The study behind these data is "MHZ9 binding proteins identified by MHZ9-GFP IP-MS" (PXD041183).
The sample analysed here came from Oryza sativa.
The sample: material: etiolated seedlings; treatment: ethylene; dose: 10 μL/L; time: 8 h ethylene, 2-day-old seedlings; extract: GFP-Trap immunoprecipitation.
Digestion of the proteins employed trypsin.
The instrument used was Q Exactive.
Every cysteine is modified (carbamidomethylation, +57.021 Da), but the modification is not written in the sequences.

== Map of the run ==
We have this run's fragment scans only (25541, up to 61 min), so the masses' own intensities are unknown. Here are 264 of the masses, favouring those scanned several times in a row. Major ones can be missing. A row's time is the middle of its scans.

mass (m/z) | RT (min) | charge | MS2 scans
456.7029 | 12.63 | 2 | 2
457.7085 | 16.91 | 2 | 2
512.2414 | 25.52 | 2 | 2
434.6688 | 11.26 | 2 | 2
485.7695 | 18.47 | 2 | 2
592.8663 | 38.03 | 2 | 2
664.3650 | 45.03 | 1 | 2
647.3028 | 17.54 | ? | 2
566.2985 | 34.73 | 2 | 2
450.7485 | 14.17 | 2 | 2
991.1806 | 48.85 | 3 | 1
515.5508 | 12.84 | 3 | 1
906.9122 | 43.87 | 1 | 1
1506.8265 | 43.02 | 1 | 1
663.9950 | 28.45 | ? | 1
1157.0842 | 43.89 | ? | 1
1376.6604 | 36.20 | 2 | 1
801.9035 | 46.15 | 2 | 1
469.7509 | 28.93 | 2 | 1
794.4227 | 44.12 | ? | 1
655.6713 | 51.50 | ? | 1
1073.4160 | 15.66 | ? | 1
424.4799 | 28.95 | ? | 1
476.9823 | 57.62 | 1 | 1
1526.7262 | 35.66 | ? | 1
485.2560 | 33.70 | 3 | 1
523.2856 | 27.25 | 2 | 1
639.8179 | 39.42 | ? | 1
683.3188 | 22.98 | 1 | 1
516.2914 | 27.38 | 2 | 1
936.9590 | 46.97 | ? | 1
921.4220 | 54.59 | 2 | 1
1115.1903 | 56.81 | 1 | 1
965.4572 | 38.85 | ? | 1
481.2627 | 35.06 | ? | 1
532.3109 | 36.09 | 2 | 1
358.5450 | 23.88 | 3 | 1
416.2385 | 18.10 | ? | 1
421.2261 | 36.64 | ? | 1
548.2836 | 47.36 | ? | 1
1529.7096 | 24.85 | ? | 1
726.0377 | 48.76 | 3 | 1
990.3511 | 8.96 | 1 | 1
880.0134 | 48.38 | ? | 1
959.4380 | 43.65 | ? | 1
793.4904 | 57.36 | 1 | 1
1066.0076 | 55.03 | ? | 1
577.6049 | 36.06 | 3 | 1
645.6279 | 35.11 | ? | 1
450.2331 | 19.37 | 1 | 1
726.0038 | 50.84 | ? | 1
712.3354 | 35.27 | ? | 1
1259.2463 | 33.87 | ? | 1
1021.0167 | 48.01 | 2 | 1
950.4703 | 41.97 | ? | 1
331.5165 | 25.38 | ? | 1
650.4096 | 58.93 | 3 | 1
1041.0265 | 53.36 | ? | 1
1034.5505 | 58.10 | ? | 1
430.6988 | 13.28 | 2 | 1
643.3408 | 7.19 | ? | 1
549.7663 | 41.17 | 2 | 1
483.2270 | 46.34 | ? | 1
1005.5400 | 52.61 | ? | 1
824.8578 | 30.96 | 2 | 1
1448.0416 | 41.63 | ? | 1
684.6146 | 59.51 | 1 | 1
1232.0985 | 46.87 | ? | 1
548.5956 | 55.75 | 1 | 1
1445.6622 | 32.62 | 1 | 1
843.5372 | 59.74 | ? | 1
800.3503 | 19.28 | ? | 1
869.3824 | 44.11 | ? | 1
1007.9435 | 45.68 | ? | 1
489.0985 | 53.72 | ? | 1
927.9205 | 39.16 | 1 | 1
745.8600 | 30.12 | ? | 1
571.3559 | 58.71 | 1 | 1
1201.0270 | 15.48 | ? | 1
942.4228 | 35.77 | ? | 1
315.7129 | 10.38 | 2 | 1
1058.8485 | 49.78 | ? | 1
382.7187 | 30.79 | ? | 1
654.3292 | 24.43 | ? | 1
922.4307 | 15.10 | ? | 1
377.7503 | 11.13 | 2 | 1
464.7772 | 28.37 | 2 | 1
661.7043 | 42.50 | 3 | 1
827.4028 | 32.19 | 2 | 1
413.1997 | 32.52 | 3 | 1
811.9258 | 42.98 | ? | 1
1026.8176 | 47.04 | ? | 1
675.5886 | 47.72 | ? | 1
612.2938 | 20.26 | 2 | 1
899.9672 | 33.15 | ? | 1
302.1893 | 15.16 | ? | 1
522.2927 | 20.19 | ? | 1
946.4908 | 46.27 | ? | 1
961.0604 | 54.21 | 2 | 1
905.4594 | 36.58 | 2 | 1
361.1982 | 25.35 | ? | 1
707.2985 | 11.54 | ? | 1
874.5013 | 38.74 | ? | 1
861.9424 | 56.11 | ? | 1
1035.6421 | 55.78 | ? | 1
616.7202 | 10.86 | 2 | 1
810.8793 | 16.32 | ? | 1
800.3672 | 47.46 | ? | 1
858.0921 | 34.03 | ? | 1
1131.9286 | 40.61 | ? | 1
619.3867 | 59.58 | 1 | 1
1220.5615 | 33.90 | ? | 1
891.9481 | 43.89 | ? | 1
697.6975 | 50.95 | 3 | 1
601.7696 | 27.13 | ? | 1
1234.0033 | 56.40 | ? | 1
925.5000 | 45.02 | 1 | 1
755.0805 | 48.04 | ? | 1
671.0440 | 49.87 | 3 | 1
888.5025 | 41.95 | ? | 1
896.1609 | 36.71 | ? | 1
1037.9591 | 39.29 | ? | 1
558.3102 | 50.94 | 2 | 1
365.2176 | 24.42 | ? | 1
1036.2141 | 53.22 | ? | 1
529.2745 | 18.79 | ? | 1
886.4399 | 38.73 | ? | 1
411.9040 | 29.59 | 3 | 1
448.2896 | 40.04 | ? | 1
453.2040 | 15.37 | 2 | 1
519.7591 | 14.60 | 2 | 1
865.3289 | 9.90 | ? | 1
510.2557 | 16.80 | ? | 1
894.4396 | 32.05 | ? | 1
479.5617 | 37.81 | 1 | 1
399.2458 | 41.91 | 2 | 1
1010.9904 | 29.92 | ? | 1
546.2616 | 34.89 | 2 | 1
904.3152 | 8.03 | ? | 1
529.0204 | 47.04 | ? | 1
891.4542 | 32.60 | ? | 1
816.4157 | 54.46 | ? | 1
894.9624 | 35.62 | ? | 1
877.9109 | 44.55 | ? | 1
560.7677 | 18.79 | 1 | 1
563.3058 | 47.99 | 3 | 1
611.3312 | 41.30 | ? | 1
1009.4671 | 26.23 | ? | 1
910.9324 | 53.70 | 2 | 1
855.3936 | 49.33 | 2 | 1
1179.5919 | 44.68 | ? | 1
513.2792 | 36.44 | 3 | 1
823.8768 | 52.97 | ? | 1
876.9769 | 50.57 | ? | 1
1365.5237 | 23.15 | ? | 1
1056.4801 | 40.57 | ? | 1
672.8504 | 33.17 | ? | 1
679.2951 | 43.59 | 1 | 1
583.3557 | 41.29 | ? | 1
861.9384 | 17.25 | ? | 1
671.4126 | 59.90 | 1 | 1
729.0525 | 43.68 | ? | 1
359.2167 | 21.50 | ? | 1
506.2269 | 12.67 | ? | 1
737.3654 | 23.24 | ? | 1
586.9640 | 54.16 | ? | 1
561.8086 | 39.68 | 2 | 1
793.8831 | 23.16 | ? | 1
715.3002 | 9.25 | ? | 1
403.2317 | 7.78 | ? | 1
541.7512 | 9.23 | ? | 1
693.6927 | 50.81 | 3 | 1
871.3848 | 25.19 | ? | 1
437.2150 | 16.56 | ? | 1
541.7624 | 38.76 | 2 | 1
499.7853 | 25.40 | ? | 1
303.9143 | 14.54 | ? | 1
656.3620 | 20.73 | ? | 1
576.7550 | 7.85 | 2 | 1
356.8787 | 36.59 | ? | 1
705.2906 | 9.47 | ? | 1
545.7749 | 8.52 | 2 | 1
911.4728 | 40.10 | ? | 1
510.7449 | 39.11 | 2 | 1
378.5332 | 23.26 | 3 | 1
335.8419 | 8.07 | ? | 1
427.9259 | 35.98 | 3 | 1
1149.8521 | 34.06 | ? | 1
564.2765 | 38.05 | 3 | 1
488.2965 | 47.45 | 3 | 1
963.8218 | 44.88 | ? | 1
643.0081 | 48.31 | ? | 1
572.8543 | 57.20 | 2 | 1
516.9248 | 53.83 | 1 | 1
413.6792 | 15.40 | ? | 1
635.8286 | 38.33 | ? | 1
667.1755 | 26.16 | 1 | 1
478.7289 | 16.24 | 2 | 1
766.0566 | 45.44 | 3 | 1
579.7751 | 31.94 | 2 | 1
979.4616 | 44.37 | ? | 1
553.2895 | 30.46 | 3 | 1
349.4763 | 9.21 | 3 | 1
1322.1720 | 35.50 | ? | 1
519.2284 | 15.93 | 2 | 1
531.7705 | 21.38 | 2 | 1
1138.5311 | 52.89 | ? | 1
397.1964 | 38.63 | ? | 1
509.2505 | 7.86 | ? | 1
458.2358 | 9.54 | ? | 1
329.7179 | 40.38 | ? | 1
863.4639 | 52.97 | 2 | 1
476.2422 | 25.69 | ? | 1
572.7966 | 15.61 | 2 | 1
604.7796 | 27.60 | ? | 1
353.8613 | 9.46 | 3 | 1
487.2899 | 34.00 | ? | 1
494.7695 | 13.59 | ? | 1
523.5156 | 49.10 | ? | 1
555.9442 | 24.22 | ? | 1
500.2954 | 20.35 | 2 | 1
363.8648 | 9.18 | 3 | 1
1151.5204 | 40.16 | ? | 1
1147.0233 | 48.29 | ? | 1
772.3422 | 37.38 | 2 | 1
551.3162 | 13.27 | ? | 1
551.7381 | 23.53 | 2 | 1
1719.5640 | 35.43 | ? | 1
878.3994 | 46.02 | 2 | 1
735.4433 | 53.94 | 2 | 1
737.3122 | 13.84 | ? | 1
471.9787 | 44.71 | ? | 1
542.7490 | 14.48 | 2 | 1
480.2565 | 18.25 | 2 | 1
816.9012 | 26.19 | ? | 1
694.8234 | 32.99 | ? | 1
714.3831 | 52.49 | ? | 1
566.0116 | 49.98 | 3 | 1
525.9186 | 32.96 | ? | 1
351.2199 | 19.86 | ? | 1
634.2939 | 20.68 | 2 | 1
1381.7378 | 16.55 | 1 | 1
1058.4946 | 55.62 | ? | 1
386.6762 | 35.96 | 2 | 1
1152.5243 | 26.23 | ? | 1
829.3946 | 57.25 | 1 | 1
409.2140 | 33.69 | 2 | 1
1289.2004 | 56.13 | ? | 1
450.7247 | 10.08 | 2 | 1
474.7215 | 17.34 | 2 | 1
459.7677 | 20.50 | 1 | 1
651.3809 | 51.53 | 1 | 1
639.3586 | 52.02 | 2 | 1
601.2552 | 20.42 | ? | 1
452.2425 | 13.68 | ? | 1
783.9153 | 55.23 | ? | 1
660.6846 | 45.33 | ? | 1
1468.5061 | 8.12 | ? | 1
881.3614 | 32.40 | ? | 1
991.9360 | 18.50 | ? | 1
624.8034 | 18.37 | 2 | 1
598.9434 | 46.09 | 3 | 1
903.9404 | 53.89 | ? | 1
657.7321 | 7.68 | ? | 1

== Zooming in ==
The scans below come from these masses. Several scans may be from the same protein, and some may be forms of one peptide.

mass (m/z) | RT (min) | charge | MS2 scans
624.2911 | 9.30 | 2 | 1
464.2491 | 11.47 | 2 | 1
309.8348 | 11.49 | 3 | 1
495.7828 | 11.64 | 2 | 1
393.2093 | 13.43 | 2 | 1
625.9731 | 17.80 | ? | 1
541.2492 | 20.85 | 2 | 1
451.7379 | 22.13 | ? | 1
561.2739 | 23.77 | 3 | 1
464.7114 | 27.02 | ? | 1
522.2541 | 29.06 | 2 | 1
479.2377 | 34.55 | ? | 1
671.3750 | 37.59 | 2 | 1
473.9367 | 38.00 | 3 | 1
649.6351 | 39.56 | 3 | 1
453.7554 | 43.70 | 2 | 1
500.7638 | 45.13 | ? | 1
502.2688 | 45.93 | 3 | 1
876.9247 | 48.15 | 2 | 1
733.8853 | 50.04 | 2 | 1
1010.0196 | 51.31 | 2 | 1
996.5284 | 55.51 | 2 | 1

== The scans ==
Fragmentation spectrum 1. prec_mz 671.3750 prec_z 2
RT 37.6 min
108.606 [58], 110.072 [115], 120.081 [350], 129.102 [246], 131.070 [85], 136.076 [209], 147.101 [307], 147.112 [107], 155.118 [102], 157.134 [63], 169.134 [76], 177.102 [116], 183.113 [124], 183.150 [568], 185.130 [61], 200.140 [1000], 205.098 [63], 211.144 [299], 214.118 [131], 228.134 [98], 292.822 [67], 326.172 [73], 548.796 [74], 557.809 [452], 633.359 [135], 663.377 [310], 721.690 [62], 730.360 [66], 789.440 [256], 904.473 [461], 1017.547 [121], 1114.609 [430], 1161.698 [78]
Peak labels: 147.112 y1+ | 633.359 y6+ | 789.440 y8+ | 904.473 y9+ | 1017.547 y10+ | 1114.609 y11+ | 557.809 y11++ | 228.134 b2+ | 129.102 y1-H2O+ | 200.140 a2+ | 183.150 int(IP-CO) | 211.144 int(IP) | 326.172 int(PLD)
Match: NIPLDGVSAQSIK
Est. probability: 99%
Source protein: Calreticulin interacted protein (OJ1197_D06.121-2, Q69VS3)

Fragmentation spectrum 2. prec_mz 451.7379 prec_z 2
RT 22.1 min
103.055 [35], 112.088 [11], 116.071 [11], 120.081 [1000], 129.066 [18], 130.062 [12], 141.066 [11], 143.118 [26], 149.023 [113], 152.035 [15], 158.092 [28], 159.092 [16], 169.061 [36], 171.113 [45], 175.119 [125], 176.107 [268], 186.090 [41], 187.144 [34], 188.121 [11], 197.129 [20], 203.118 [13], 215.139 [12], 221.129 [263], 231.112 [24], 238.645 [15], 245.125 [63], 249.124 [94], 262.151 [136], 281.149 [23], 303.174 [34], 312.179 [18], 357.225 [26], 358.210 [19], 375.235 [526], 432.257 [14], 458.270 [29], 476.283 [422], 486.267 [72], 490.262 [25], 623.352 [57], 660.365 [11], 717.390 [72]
Peak labels: 175.119 y1+ | 262.151 y2+ | 375.235 y3+ | 490.262 y4+ | 660.365 y6+ | 717.390 y7+ | 186.090 b2+ | 245.125 y2-NH3+ | 357.225 y3-H2O+ | 358.210 y3-NH3+ | 169.061 b2-NH3+ | 158.092 a2+ | 112.088 imm R-NH3
Match: GQGGIDLSR
Est. probability: 99%
Source protein: Calreticulin interacted protein (OJ1197_D06.121-2, Q69VS3)

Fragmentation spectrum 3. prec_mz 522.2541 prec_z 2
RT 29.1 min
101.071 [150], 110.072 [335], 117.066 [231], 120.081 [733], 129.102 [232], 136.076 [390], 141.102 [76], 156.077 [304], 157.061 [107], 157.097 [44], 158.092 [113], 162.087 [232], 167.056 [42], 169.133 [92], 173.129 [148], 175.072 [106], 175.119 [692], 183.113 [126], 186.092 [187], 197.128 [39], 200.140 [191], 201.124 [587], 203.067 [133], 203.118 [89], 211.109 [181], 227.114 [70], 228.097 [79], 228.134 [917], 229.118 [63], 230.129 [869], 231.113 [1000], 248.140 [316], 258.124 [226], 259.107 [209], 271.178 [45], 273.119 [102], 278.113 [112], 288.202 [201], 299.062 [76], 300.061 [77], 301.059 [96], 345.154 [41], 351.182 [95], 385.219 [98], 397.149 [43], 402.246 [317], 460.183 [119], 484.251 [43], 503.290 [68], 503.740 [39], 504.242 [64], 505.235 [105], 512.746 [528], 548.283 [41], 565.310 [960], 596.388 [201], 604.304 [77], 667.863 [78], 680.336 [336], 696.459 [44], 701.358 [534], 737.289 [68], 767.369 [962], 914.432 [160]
Peak labels: 175.119 y1+ | 288.202 y2+ | 402.246 y3+ | 565.310 y4+ | 680.336 y5+ | 767.369 y6+ | 914.432 y7+ | 158.092 y1-NH3+ | 271.178 y2-NH3+ | 385.219 y3-NH3+ | 548.283 y4-NH3+ | 258.124 b2-H2O+ | 259.107 b2-NH3+ | 345.154 b3-H2O+ | 460.183 b4-H2O+ | 737.289 b6-H2O+ | 101.071 a1+ | 248.140 a2+ | 512.746 prec-H2O++ | 175.072 int(SD-CO) | 200.140 int(NI-CO) | 203.067 int(SD) | 228.134 int(NI) | 278.113 int(YN) | 120.081 imm F | 136.076 imm Y
Match: QFSDYNIR isolated at M+1
Est. probability: 99%
Source protein: Complex 1 LYR protein domain-containing protein (OsJ_26537, B9FZS2)

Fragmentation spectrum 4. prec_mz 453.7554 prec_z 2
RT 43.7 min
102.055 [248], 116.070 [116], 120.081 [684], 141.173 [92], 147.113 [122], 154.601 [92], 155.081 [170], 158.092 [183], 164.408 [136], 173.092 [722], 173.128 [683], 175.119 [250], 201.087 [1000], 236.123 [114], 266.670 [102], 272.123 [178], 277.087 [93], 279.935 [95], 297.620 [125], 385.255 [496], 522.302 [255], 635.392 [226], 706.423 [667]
Peak labels: 175.119 y1+ | 522.302 y4+ | 635.392 y5+ | 706.423 y6+ | 201.087 b2+ | 272.123 b3+ | 158.092 y1-NH3+ | 173.092 a2+ | 102.055 imm E | 120.081 imm F
Match: AEALSLFR
Est. probability: 98%
Source protein: Complex 1 LYR protein domain-containing protein (OsJ_26537, B9FZS2)

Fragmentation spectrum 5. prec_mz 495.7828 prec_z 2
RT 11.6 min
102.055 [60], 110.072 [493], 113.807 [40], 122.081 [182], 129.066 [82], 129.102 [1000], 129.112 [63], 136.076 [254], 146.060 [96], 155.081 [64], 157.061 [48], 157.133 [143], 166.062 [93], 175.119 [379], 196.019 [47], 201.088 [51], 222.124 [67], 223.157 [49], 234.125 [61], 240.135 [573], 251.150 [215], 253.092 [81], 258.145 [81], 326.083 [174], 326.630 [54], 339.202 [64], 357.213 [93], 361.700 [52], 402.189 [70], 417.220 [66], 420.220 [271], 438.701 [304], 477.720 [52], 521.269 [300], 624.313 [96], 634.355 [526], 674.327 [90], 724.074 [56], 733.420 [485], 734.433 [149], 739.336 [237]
Peak labels: 420.220 y3+ | 521.269 y4+ | 634.355 y5+ | 733.420 y6+ | 258.145 b2+ | 357.213 b3+ | 129.102 y1-H2O+ | 240.135 b2-H2O+ | 339.202 b3-H2O+ | 102.055 imm E
Match: KEVLTSWK
Est. probability: 55%
Alternatives: none of these, 45%
Source protein: F-box protein interaction domain containing protein, expressed (LOC_Os12g06740, Q2QXA0), if the peptide is right

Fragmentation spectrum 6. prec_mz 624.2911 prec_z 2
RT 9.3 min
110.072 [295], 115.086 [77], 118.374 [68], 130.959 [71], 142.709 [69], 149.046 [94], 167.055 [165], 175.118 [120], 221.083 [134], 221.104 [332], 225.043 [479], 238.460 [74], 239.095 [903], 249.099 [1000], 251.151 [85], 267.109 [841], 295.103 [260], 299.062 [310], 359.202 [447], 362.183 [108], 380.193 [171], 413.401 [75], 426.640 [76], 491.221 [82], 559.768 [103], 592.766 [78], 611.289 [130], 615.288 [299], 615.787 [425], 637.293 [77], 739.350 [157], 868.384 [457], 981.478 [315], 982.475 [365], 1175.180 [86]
Peak labels: 175.118 y1+ | 359.202 y3+ | 611.289 y5+ | 739.350 y6+ | 868.384 y7+ | 981.478 y8+ | 559.768 y9++ | 267.109 b2+ | 380.193 b3+ | 637.293 b5+ | 249.099 b2-H2O+ | 362.183 b3-H2O+ | 491.221 b4-H2O+ | 615.288 prec-H2O++ | 615.787 prec-NH3++ | 251.151 int(HI) | 110.072 imm H | 982.475 y8+ iso1
Match: EHIEQHDSPR
Est. probability: 99%
Source protein: Calreticulin interacted protein (OJ1197_D06.121-2, Q69VS3)

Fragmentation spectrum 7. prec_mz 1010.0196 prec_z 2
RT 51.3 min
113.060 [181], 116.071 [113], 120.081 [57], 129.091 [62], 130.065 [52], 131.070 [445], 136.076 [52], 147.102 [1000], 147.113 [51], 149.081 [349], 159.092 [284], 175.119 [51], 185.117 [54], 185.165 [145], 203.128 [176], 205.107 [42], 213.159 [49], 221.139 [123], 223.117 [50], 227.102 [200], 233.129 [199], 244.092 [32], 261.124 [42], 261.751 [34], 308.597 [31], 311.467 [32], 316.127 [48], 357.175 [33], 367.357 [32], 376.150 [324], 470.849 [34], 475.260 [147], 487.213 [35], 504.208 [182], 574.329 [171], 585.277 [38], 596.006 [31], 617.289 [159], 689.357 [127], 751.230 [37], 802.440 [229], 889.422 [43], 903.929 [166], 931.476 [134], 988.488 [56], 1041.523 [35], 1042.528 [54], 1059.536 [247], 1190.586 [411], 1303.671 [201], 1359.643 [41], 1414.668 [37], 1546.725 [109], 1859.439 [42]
Peak labels: 175.119 y1+ | 475.260 y4+ | 574.329 y5+ | 689.357 y6+ | 802.440 y7+ | 931.476 y8+ | 1059.536 y9+ | 1190.586 y10+ | 1303.671 y11+ | 1546.725 y13+ | 903.929 y15++ | 213.159 b2+ | 1041.523 y9-H2O+ | 1042.528 y9-NH3+ | 185.165 a2+ | 357.175 int(DQL) | 376.150 int(PYD) | 504.208 int(PYDQ) | 617.289 int(PYDQL) | 136.076 imm Y
Match: VLPYDQLMQELDVSNVR
Est. probability: 90%
Source protein: PCI domain-containing protein (OsJ_24300, B9FXA9)

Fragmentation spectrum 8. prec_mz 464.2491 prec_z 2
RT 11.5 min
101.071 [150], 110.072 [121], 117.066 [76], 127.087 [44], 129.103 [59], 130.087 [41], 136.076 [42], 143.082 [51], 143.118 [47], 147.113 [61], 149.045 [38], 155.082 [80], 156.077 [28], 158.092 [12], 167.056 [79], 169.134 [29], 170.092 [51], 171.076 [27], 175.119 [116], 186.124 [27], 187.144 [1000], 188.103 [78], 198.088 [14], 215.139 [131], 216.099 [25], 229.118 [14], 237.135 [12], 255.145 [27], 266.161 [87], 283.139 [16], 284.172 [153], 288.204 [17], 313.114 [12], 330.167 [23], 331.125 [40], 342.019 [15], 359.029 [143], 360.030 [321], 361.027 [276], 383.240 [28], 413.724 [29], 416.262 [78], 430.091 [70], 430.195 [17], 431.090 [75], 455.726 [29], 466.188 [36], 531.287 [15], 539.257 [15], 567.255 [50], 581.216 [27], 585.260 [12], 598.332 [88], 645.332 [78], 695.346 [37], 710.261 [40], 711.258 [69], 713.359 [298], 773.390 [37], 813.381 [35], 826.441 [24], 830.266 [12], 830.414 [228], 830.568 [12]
Peak labels: 147.113 y1+ | 284.172 y2+ | 383.240 y3+ | 598.332 y5+ | 713.359 y6+ | 826.441 y7+ | 413.724 y7++ | 215.139 b2+ | 330.167 b3+ | 129.103 y1-H2O+ | 130.087 y1-NH3+ | 266.161 y2-H2O+ | 695.346 y6-H2O+ | 187.144 a2+ | 188.103 int(SQ-CO) | 198.088 int(SQ-H2O) | 216.099 int(SQ) | 229.118 int(LD) | 237.135 int(VH) | 313.114 int(DSQ-H2O) | 331.125 int(DSQ) | 430.195 int(DSQV) | 101.071 imm Q | 110.072 imm H
Match: TLDSQVHK
Est. probability: 99%
Source protein: Calreticulin interacted protein (OJ1197_D06.121-2, Q69VS3)

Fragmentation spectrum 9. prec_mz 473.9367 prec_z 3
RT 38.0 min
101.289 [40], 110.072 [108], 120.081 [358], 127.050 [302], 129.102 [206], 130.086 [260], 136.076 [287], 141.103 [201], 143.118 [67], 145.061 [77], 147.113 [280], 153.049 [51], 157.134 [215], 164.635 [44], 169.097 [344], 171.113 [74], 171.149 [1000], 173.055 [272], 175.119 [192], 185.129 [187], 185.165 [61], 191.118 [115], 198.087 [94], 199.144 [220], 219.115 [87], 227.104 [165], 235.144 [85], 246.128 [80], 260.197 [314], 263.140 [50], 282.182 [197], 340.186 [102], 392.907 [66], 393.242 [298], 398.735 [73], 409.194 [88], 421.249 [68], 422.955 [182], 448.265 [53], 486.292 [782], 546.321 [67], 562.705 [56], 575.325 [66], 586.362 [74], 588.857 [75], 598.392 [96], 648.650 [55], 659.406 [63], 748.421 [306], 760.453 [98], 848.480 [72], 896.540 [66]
Peak labels: 147.113 y1+ | 260.197 y2+ | 546.321 y5+ | 659.406 y6+ | 398.735 y7++ | 448.265 y8++ | 588.857 y11++ | 392.907 y11+++ | 173.055 b2+ | 129.102 y1-H2O+ | 130.086 y1-NH3+ | 145.061 a2+ | 110.072 imm H
Match: GDAPAIVHLQSAIK
Est. probability: 99%
Source protein: Superoxide dismutase [Mn], mitochondrial (SODA, Q43008)

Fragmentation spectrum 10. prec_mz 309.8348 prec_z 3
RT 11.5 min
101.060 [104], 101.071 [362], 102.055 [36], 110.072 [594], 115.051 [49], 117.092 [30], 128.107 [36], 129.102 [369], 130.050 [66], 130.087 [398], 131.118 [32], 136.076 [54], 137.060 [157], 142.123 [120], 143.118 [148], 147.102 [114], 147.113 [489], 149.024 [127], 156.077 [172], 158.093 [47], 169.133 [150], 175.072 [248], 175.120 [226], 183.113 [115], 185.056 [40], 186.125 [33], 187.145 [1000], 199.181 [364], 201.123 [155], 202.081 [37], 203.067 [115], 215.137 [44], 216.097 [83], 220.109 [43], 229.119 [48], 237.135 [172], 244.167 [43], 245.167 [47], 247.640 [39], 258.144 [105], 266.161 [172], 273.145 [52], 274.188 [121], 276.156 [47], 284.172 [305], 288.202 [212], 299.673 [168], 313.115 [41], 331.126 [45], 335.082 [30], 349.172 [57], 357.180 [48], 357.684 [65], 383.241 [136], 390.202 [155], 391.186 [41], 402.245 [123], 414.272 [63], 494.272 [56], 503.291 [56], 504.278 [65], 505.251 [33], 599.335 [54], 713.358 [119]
Same neutral mass as scan 8, in a different charge state and at about the same time. Recurring here: that scan's b2+, y1+, y2+, y3+ and y6+.
Peak labels: 147.113 y1+ | 284.172 y2+ | 383.241 y3+ | 299.673 y5++ | 713.358 y6+ | 357.180 y6++ | 215.137 b2+ | 129.102 y1-H2O+ | 130.087 y1-NH3+ | 266.161 y2-H2O+ | 494.272 y4-NH3+ | 247.640 y4-NH3++ | 187.145 a2+ | 313.115 int(DSQ-H2O) | 331.126 int(DSQ) | 101.071 imm Q | 110.072 imm H
Match: TLDSQVHK
Est. probability: 98%
Source protein: Calreticulin interacted protein (OJ1197_D06.121-2, Q69VS3)

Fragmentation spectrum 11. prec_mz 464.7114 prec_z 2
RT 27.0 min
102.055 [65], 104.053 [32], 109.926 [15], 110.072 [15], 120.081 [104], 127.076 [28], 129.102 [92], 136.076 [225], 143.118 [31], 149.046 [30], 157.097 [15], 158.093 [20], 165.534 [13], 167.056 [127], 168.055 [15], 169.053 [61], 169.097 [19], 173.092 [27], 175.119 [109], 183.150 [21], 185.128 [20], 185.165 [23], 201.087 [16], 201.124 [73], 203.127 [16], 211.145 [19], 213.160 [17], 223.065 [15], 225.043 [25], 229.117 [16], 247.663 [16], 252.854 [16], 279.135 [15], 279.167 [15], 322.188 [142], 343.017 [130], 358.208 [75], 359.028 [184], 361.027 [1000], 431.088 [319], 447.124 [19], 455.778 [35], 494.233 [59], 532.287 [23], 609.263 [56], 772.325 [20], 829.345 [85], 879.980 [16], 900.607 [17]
Peak labels: 175.119 y1+ | 322.188 y2+ | 494.233 y4+ | 609.263 y5+ | 772.325 y6+ | 829.345 y7+ | 157.097 b2+ | 158.093 y1-NH3+ | 129.102 a2+ | 120.081 imm F | 136.076 imm Y
Match: VGYDGDFR
Est. probability: 99%
Source protein: Os02g0108400 protein (Os02g0108400, A0A0P0VDS0)

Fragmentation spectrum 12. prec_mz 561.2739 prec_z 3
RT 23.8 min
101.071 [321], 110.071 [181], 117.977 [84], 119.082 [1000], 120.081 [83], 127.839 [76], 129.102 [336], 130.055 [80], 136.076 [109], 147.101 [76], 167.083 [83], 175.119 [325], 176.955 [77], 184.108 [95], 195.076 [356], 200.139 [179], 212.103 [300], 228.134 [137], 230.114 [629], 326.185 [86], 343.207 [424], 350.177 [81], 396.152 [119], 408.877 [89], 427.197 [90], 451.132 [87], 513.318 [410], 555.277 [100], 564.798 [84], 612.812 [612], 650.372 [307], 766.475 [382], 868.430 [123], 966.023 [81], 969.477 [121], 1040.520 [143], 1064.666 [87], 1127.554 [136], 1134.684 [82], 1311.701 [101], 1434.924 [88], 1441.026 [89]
Peak labels: 175.119 y1+ | 343.207 y3+ | 513.318 y5+ | 650.372 y6+ | 868.430 y8+ | 969.477 y9+ | 1040.520 y10+ | 1127.554 y11+ | 612.812 y12++ | 230.114 b2+ | 326.185 y3-NH3+ | 212.103 b2-H2O+ | 555.277 prec-H2O+++ | 101.071 imm Q | 110.071 imm H
Match: TQGGNPSATSMHGLPAR
Est. probability: 99%
Source protein: Calreticulin interacted protein (OJ1197_D06.121-2, Q69VS3)

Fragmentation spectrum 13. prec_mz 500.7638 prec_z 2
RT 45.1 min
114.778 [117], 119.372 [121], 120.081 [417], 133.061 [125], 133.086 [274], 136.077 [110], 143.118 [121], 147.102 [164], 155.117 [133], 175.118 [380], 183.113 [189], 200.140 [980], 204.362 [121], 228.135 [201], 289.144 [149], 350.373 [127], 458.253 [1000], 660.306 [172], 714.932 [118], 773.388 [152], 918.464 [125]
Peak labels: 175.118 y1+ | 458.253 y3+ | 660.306 y5+ | 773.388 y6+ | 228.135 b2+ | 200.140 a2+
Match: NLLSDPWR
Est. probability: 75%
Alternatives: none of these, 25%
Source protein: Insulin degrading enzyme (OsJ_24806, B9FY05), if the peptide is right

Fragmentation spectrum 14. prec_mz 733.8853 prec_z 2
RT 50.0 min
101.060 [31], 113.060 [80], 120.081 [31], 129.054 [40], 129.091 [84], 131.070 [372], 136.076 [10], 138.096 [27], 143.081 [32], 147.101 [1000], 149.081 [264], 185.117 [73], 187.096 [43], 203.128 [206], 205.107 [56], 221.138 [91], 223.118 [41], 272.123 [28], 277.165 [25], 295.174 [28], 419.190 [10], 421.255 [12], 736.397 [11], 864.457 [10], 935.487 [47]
Peak labels: 421.255 y3+ | 736.397 y6+ | 864.457 y7+ | 935.487 y8+ | 143.081 b2+ | 272.123 b3+ | 419.190 b4+ | 120.081 imm F
Match: AAEFIAQVTDFVR
Est. probability: 90%
Source protein: Os03g0252100 protein (Os03g0252100, A0A0P0VVI4)

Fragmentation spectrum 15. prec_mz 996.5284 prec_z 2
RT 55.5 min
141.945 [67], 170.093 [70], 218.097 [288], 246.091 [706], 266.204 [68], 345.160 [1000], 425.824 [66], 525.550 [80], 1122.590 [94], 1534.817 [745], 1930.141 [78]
Peak labels: 1534.817 y13+ | 246.091 b2+ | 345.160 b3+ | 218.097 a2+
Match: NMVIPDSLTTLLEYINR
Est. probability: 60%
Alternatives: none of these, 40%
Source protein: Calreticulin interacted protein (OJ1197_D06.121-2, Q69VS3), if the peptide is right

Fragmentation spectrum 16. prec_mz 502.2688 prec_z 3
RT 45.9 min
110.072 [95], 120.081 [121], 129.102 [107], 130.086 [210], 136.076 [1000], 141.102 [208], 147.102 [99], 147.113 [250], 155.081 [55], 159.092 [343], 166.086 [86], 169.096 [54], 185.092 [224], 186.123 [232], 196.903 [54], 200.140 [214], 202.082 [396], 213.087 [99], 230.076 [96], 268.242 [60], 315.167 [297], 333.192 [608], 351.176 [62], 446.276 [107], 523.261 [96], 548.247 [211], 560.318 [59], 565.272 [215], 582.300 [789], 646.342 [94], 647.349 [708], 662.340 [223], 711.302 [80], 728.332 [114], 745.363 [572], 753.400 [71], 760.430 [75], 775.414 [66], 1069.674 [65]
Peak labels: 147.113 y1+ | 333.192 y2+ | 446.276 y3+ | 560.318 y4+ | 647.349 y5+ | 760.430 y6+ | 646.342 y10++ | 582.300 b5+ | 745.363 b6+ | 129.102 y1-H2O+ | 130.086 y1-NH3+ | 565.272 b5-NH3+ | 728.332 b6-NH3+ | 186.123 a2+ | 185.092 int(PD-CO) | 202.082 int(SN) | 213.087 int(PD) | 315.167 int(LSN) | 136.076 imm Y | 159.092 imm W
Match: NVRPDYLSNIWK
Est. probability: 99%
Source protein: Superoxide dismutase [Mn], mitochondrial (SODA, Q43008)

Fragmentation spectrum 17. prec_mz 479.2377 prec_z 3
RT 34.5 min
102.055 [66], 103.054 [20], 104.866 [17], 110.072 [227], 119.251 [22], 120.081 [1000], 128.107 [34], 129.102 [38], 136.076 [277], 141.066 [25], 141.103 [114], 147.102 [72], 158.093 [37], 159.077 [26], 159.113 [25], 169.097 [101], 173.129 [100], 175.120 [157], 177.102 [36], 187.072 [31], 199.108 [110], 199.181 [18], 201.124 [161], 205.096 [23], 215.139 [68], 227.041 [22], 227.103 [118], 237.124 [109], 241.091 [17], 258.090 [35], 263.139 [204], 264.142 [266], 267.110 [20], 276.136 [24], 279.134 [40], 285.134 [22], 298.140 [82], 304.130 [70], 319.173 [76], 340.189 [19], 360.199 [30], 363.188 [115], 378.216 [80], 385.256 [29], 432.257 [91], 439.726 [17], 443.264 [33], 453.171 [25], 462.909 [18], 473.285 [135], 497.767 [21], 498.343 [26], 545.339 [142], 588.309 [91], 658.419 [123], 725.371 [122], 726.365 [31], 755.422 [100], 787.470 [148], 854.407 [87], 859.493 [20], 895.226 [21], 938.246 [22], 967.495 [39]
Peak labels: 175.120 y1+ | 360.199 y3+ | 473.285 y4+ | 588.309 y5+ | 725.371 y6+ | 363.188 y6++ | 854.407 y7+ | 967.495 y8+ | 205.096 b2+ | 158.093 y1-NH3+ | 177.102 a2+ | 141.066 int(GT-H2O) | 159.077 int(GT) | 267.110 int(EH) | 102.055 imm E | 110.072 imm H | 120.081 imm F | 136.076 imm Y
Match: FGTYLEHDIGQR
Est. probability: 99%
Source protein: Annexin (Os09g0394900, Q0J1Y0)

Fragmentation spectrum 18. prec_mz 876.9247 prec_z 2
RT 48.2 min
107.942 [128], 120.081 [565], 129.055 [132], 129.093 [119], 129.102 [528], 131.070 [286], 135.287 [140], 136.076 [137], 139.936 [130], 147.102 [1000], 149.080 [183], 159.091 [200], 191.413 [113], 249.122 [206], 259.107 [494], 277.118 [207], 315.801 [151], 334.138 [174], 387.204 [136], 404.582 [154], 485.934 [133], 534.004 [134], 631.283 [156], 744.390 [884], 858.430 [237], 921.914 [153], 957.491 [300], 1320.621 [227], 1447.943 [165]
Peak labels: 744.390 y7+ | 858.430 y8+ | 957.491 y9+ | 1320.621 y12+ | 277.118 b2+ | 334.138 b3+ | 129.102 y1-H2O+ | 259.107 b2-H2O+ | 631.283 b6-H2O+ | 249.122 a2+ | 120.081 imm F
Match: EFGVTDFVNPSQLGDK
Est. probability: 90%
Source protein: Os03g0189600 protein (LOC_Os03g09020, Q10QN9)

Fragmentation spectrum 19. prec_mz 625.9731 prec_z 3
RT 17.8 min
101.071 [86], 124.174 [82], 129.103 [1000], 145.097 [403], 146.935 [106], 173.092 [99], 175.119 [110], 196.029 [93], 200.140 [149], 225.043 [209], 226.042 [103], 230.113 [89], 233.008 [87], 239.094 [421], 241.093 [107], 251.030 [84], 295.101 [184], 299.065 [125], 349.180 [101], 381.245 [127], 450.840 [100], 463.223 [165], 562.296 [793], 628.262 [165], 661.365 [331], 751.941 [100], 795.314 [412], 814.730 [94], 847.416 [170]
Peak labels: 175.119 y1+ | 349.180 y3+ | 463.223 y4+ | 562.296 y5+ | 661.365 y6+ | 847.416 y8+ | 173.092 b2+ | 145.097 a2+
Match: TAKPPGSSSDTGEVVNSSR
Est. probability: 90%
Source protein: Calreticulin interacted protein (OJ1197_D06.121-2, Q69VS3)

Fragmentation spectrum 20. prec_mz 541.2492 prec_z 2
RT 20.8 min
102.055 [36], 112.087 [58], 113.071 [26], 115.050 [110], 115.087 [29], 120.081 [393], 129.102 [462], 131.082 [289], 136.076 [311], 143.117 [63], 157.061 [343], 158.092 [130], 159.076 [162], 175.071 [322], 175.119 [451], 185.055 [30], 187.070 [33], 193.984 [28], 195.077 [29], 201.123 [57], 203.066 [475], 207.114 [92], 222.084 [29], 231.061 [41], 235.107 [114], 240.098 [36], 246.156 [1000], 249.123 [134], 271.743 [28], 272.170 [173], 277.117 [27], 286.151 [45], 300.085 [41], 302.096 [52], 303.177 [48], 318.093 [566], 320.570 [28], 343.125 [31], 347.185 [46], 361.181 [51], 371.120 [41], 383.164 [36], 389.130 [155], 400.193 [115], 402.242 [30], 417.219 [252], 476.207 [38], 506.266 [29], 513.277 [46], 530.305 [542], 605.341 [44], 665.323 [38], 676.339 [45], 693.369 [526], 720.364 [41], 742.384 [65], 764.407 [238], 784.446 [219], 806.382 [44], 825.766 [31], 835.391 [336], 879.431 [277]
Peak labels: 175.119 y1+ | 303.177 y2+ | 417.219 y3+ | 530.305 y4+ | 693.369 y5+ | 347.185 y5++ | 764.407 y6+ | 879.431 y7+ | 203.066 b2+ | 318.093 b3+ | 389.130 b4+ | 158.092 y1-NH3+ | 286.151 y2-NH3+ | 400.193 y3-NH3+ | 513.277 y4-NH3+ | 676.339 y5-NH3+ | 185.055 b2-H2O+ | 300.085 b3-H2O+ | 371.120 b4-H2O+ | 175.071 a2+ | 159.076 int(DA-CO) | 187.070 int(DA) | 207.114 int(AY-CO) | 231.061 int(DD) | 235.107 int(AY) | 302.096 int(DDA) | 112.087 imm R-NH3 | 136.076 imm Y
Match: SDDAYLNQR
Est. probability: 99%
Source protein: Calreticulin interacted protein (OJ1197_D06.121-2, Q69VS3)

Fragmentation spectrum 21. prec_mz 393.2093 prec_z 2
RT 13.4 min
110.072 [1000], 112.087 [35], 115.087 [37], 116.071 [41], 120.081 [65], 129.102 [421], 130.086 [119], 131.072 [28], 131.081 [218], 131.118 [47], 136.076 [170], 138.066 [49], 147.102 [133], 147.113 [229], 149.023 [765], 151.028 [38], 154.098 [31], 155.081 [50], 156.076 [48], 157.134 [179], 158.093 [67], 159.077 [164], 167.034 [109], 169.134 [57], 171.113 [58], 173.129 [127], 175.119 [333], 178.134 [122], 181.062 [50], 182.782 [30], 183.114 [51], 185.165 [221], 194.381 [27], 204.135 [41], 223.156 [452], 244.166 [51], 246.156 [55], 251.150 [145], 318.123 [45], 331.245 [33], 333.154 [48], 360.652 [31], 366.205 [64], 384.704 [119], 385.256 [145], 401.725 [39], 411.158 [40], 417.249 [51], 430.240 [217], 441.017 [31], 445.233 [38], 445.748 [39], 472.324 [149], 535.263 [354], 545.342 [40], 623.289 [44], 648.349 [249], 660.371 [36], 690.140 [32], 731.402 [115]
Peak labels: 175.119 y1+ | 246.156 y2+ | 535.263 y5+ | 648.349 y6+ | 251.150 b2+ | 158.093 y1-NH3+ | 223.156 a2+ | 110.072 imm H | 112.087 imm R-NH3
Match: HLM[Oxidation]AAAR
Est. probability: 40%
Alternatives: none of these, 60%
Source protein: Os05g0316300 protein (Os05g0316300, A0A0P0WKR2), if the peptide is right

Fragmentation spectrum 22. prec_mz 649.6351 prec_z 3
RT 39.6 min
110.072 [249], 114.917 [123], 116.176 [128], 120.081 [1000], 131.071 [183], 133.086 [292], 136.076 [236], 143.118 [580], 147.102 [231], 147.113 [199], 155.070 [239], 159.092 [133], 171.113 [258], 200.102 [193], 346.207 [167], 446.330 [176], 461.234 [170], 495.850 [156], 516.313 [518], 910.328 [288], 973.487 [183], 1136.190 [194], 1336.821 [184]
Peak labels: none
Match: no confident match

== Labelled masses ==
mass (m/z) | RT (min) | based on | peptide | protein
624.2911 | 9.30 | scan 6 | EHIEQHDSPR | Calreticulin interacted protein (Q69VS3)
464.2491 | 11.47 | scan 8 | TLDSQVHK | Calreticulin interacted protein (Q69VS3)
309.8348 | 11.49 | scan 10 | TLDSQVHK | Calreticulin interacted protein (Q69VS3)
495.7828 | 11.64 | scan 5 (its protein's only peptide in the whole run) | KEVLTSWK (uncertain) | F-box protein interaction domain containing protein, expressed (Q2QXA0), if the peptide is right (rests on one peptide)
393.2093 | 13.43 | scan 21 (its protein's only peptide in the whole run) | HLM[Oxidation]AAAR (only a guess) | Os05g0316300 protein (A0A0P0WKR2), if the peptide is right (rests on one peptide)
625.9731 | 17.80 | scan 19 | TAKPPGSSSDTGEVVNSSR | Calreticulin interacted protein (Q69VS3)
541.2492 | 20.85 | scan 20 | SDDAYLNQR | Calreticulin interacted protein (Q69VS3)
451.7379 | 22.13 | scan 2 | GQGGIDLSR | Calreticulin interacted protein (Q69VS3)
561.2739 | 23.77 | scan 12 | TQGGNPSATSMHGLPAR | Calreticulin interacted protein (Q69VS3)
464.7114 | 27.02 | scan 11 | VGYDGDFR | Os02g0108400 protein (A0A0P0VDS0)
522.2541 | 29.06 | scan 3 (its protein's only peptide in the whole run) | QFSDYNIR isolated at M+1 | Complex 1 LYR protein domain-containing protein (B9FZS2) (rests on one peptide)
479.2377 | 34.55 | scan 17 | FGTYLEHDIGQR | Annexin (Q0J1Y0)
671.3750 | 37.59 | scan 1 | NIPLDGVSAQSIK | Calreticulin interacted protein (Q69VS3)
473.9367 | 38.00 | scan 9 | GDAPAIVHLQSAIK | SODA
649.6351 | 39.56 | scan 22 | not assigned | -
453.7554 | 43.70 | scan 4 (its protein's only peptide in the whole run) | AEALSLFR | Complex 1 LYR protein domain-containing protein (B9FZS2) (rests on one peptide)
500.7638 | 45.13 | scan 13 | NLLSDPWR (uncertain) | Insulin degrading enzyme (B9FY05), if the peptide is right
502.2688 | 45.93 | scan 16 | NVRPDYLSNIWK | SODA
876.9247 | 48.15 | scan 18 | EFGVTDFVNPSQLGDK | Os03g0189600 protein (Q10QN9)
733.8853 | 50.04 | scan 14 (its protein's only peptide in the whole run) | AAEFIAQVTDFVR | Os03g0252100 protein (A0A0P0VVI4) (rests on one peptide)
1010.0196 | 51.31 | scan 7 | VLPYDQLMQELDVSNVR | PCI domain-containing protein (B9FXA9)
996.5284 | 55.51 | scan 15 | NMVIPDSLTTLLEYINR (uncertain) | Calreticulin interacted protein (Q69VS3), if the peptide is right

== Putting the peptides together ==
- Scans 1, 2, 6, 8, 10, 12, 19 and 20: 7 peptides of Calreticulin interacted protein (OJ1197_D06.121-2, Q69VS3). These scans cover residues 30-37, 256-264, 438-454, 675-687, 711-729, 850-858 and 915-924 of its 983 residues. Scan 15 may belong here too.
- Scans 3 and 4: 2 peptides of Complex 1 LYR protein domain-containing protein (OsJ_26537, B9FZS2). These scans cover residues 8-15 and 23-30 of its 157 residues.
- Scans 9 and 16: 2 peptides of Superoxide dismutase [Mn], mitochondrial (SODA, Q43008). These scans cover residues 81-94 and 204-215 of its 231 residues.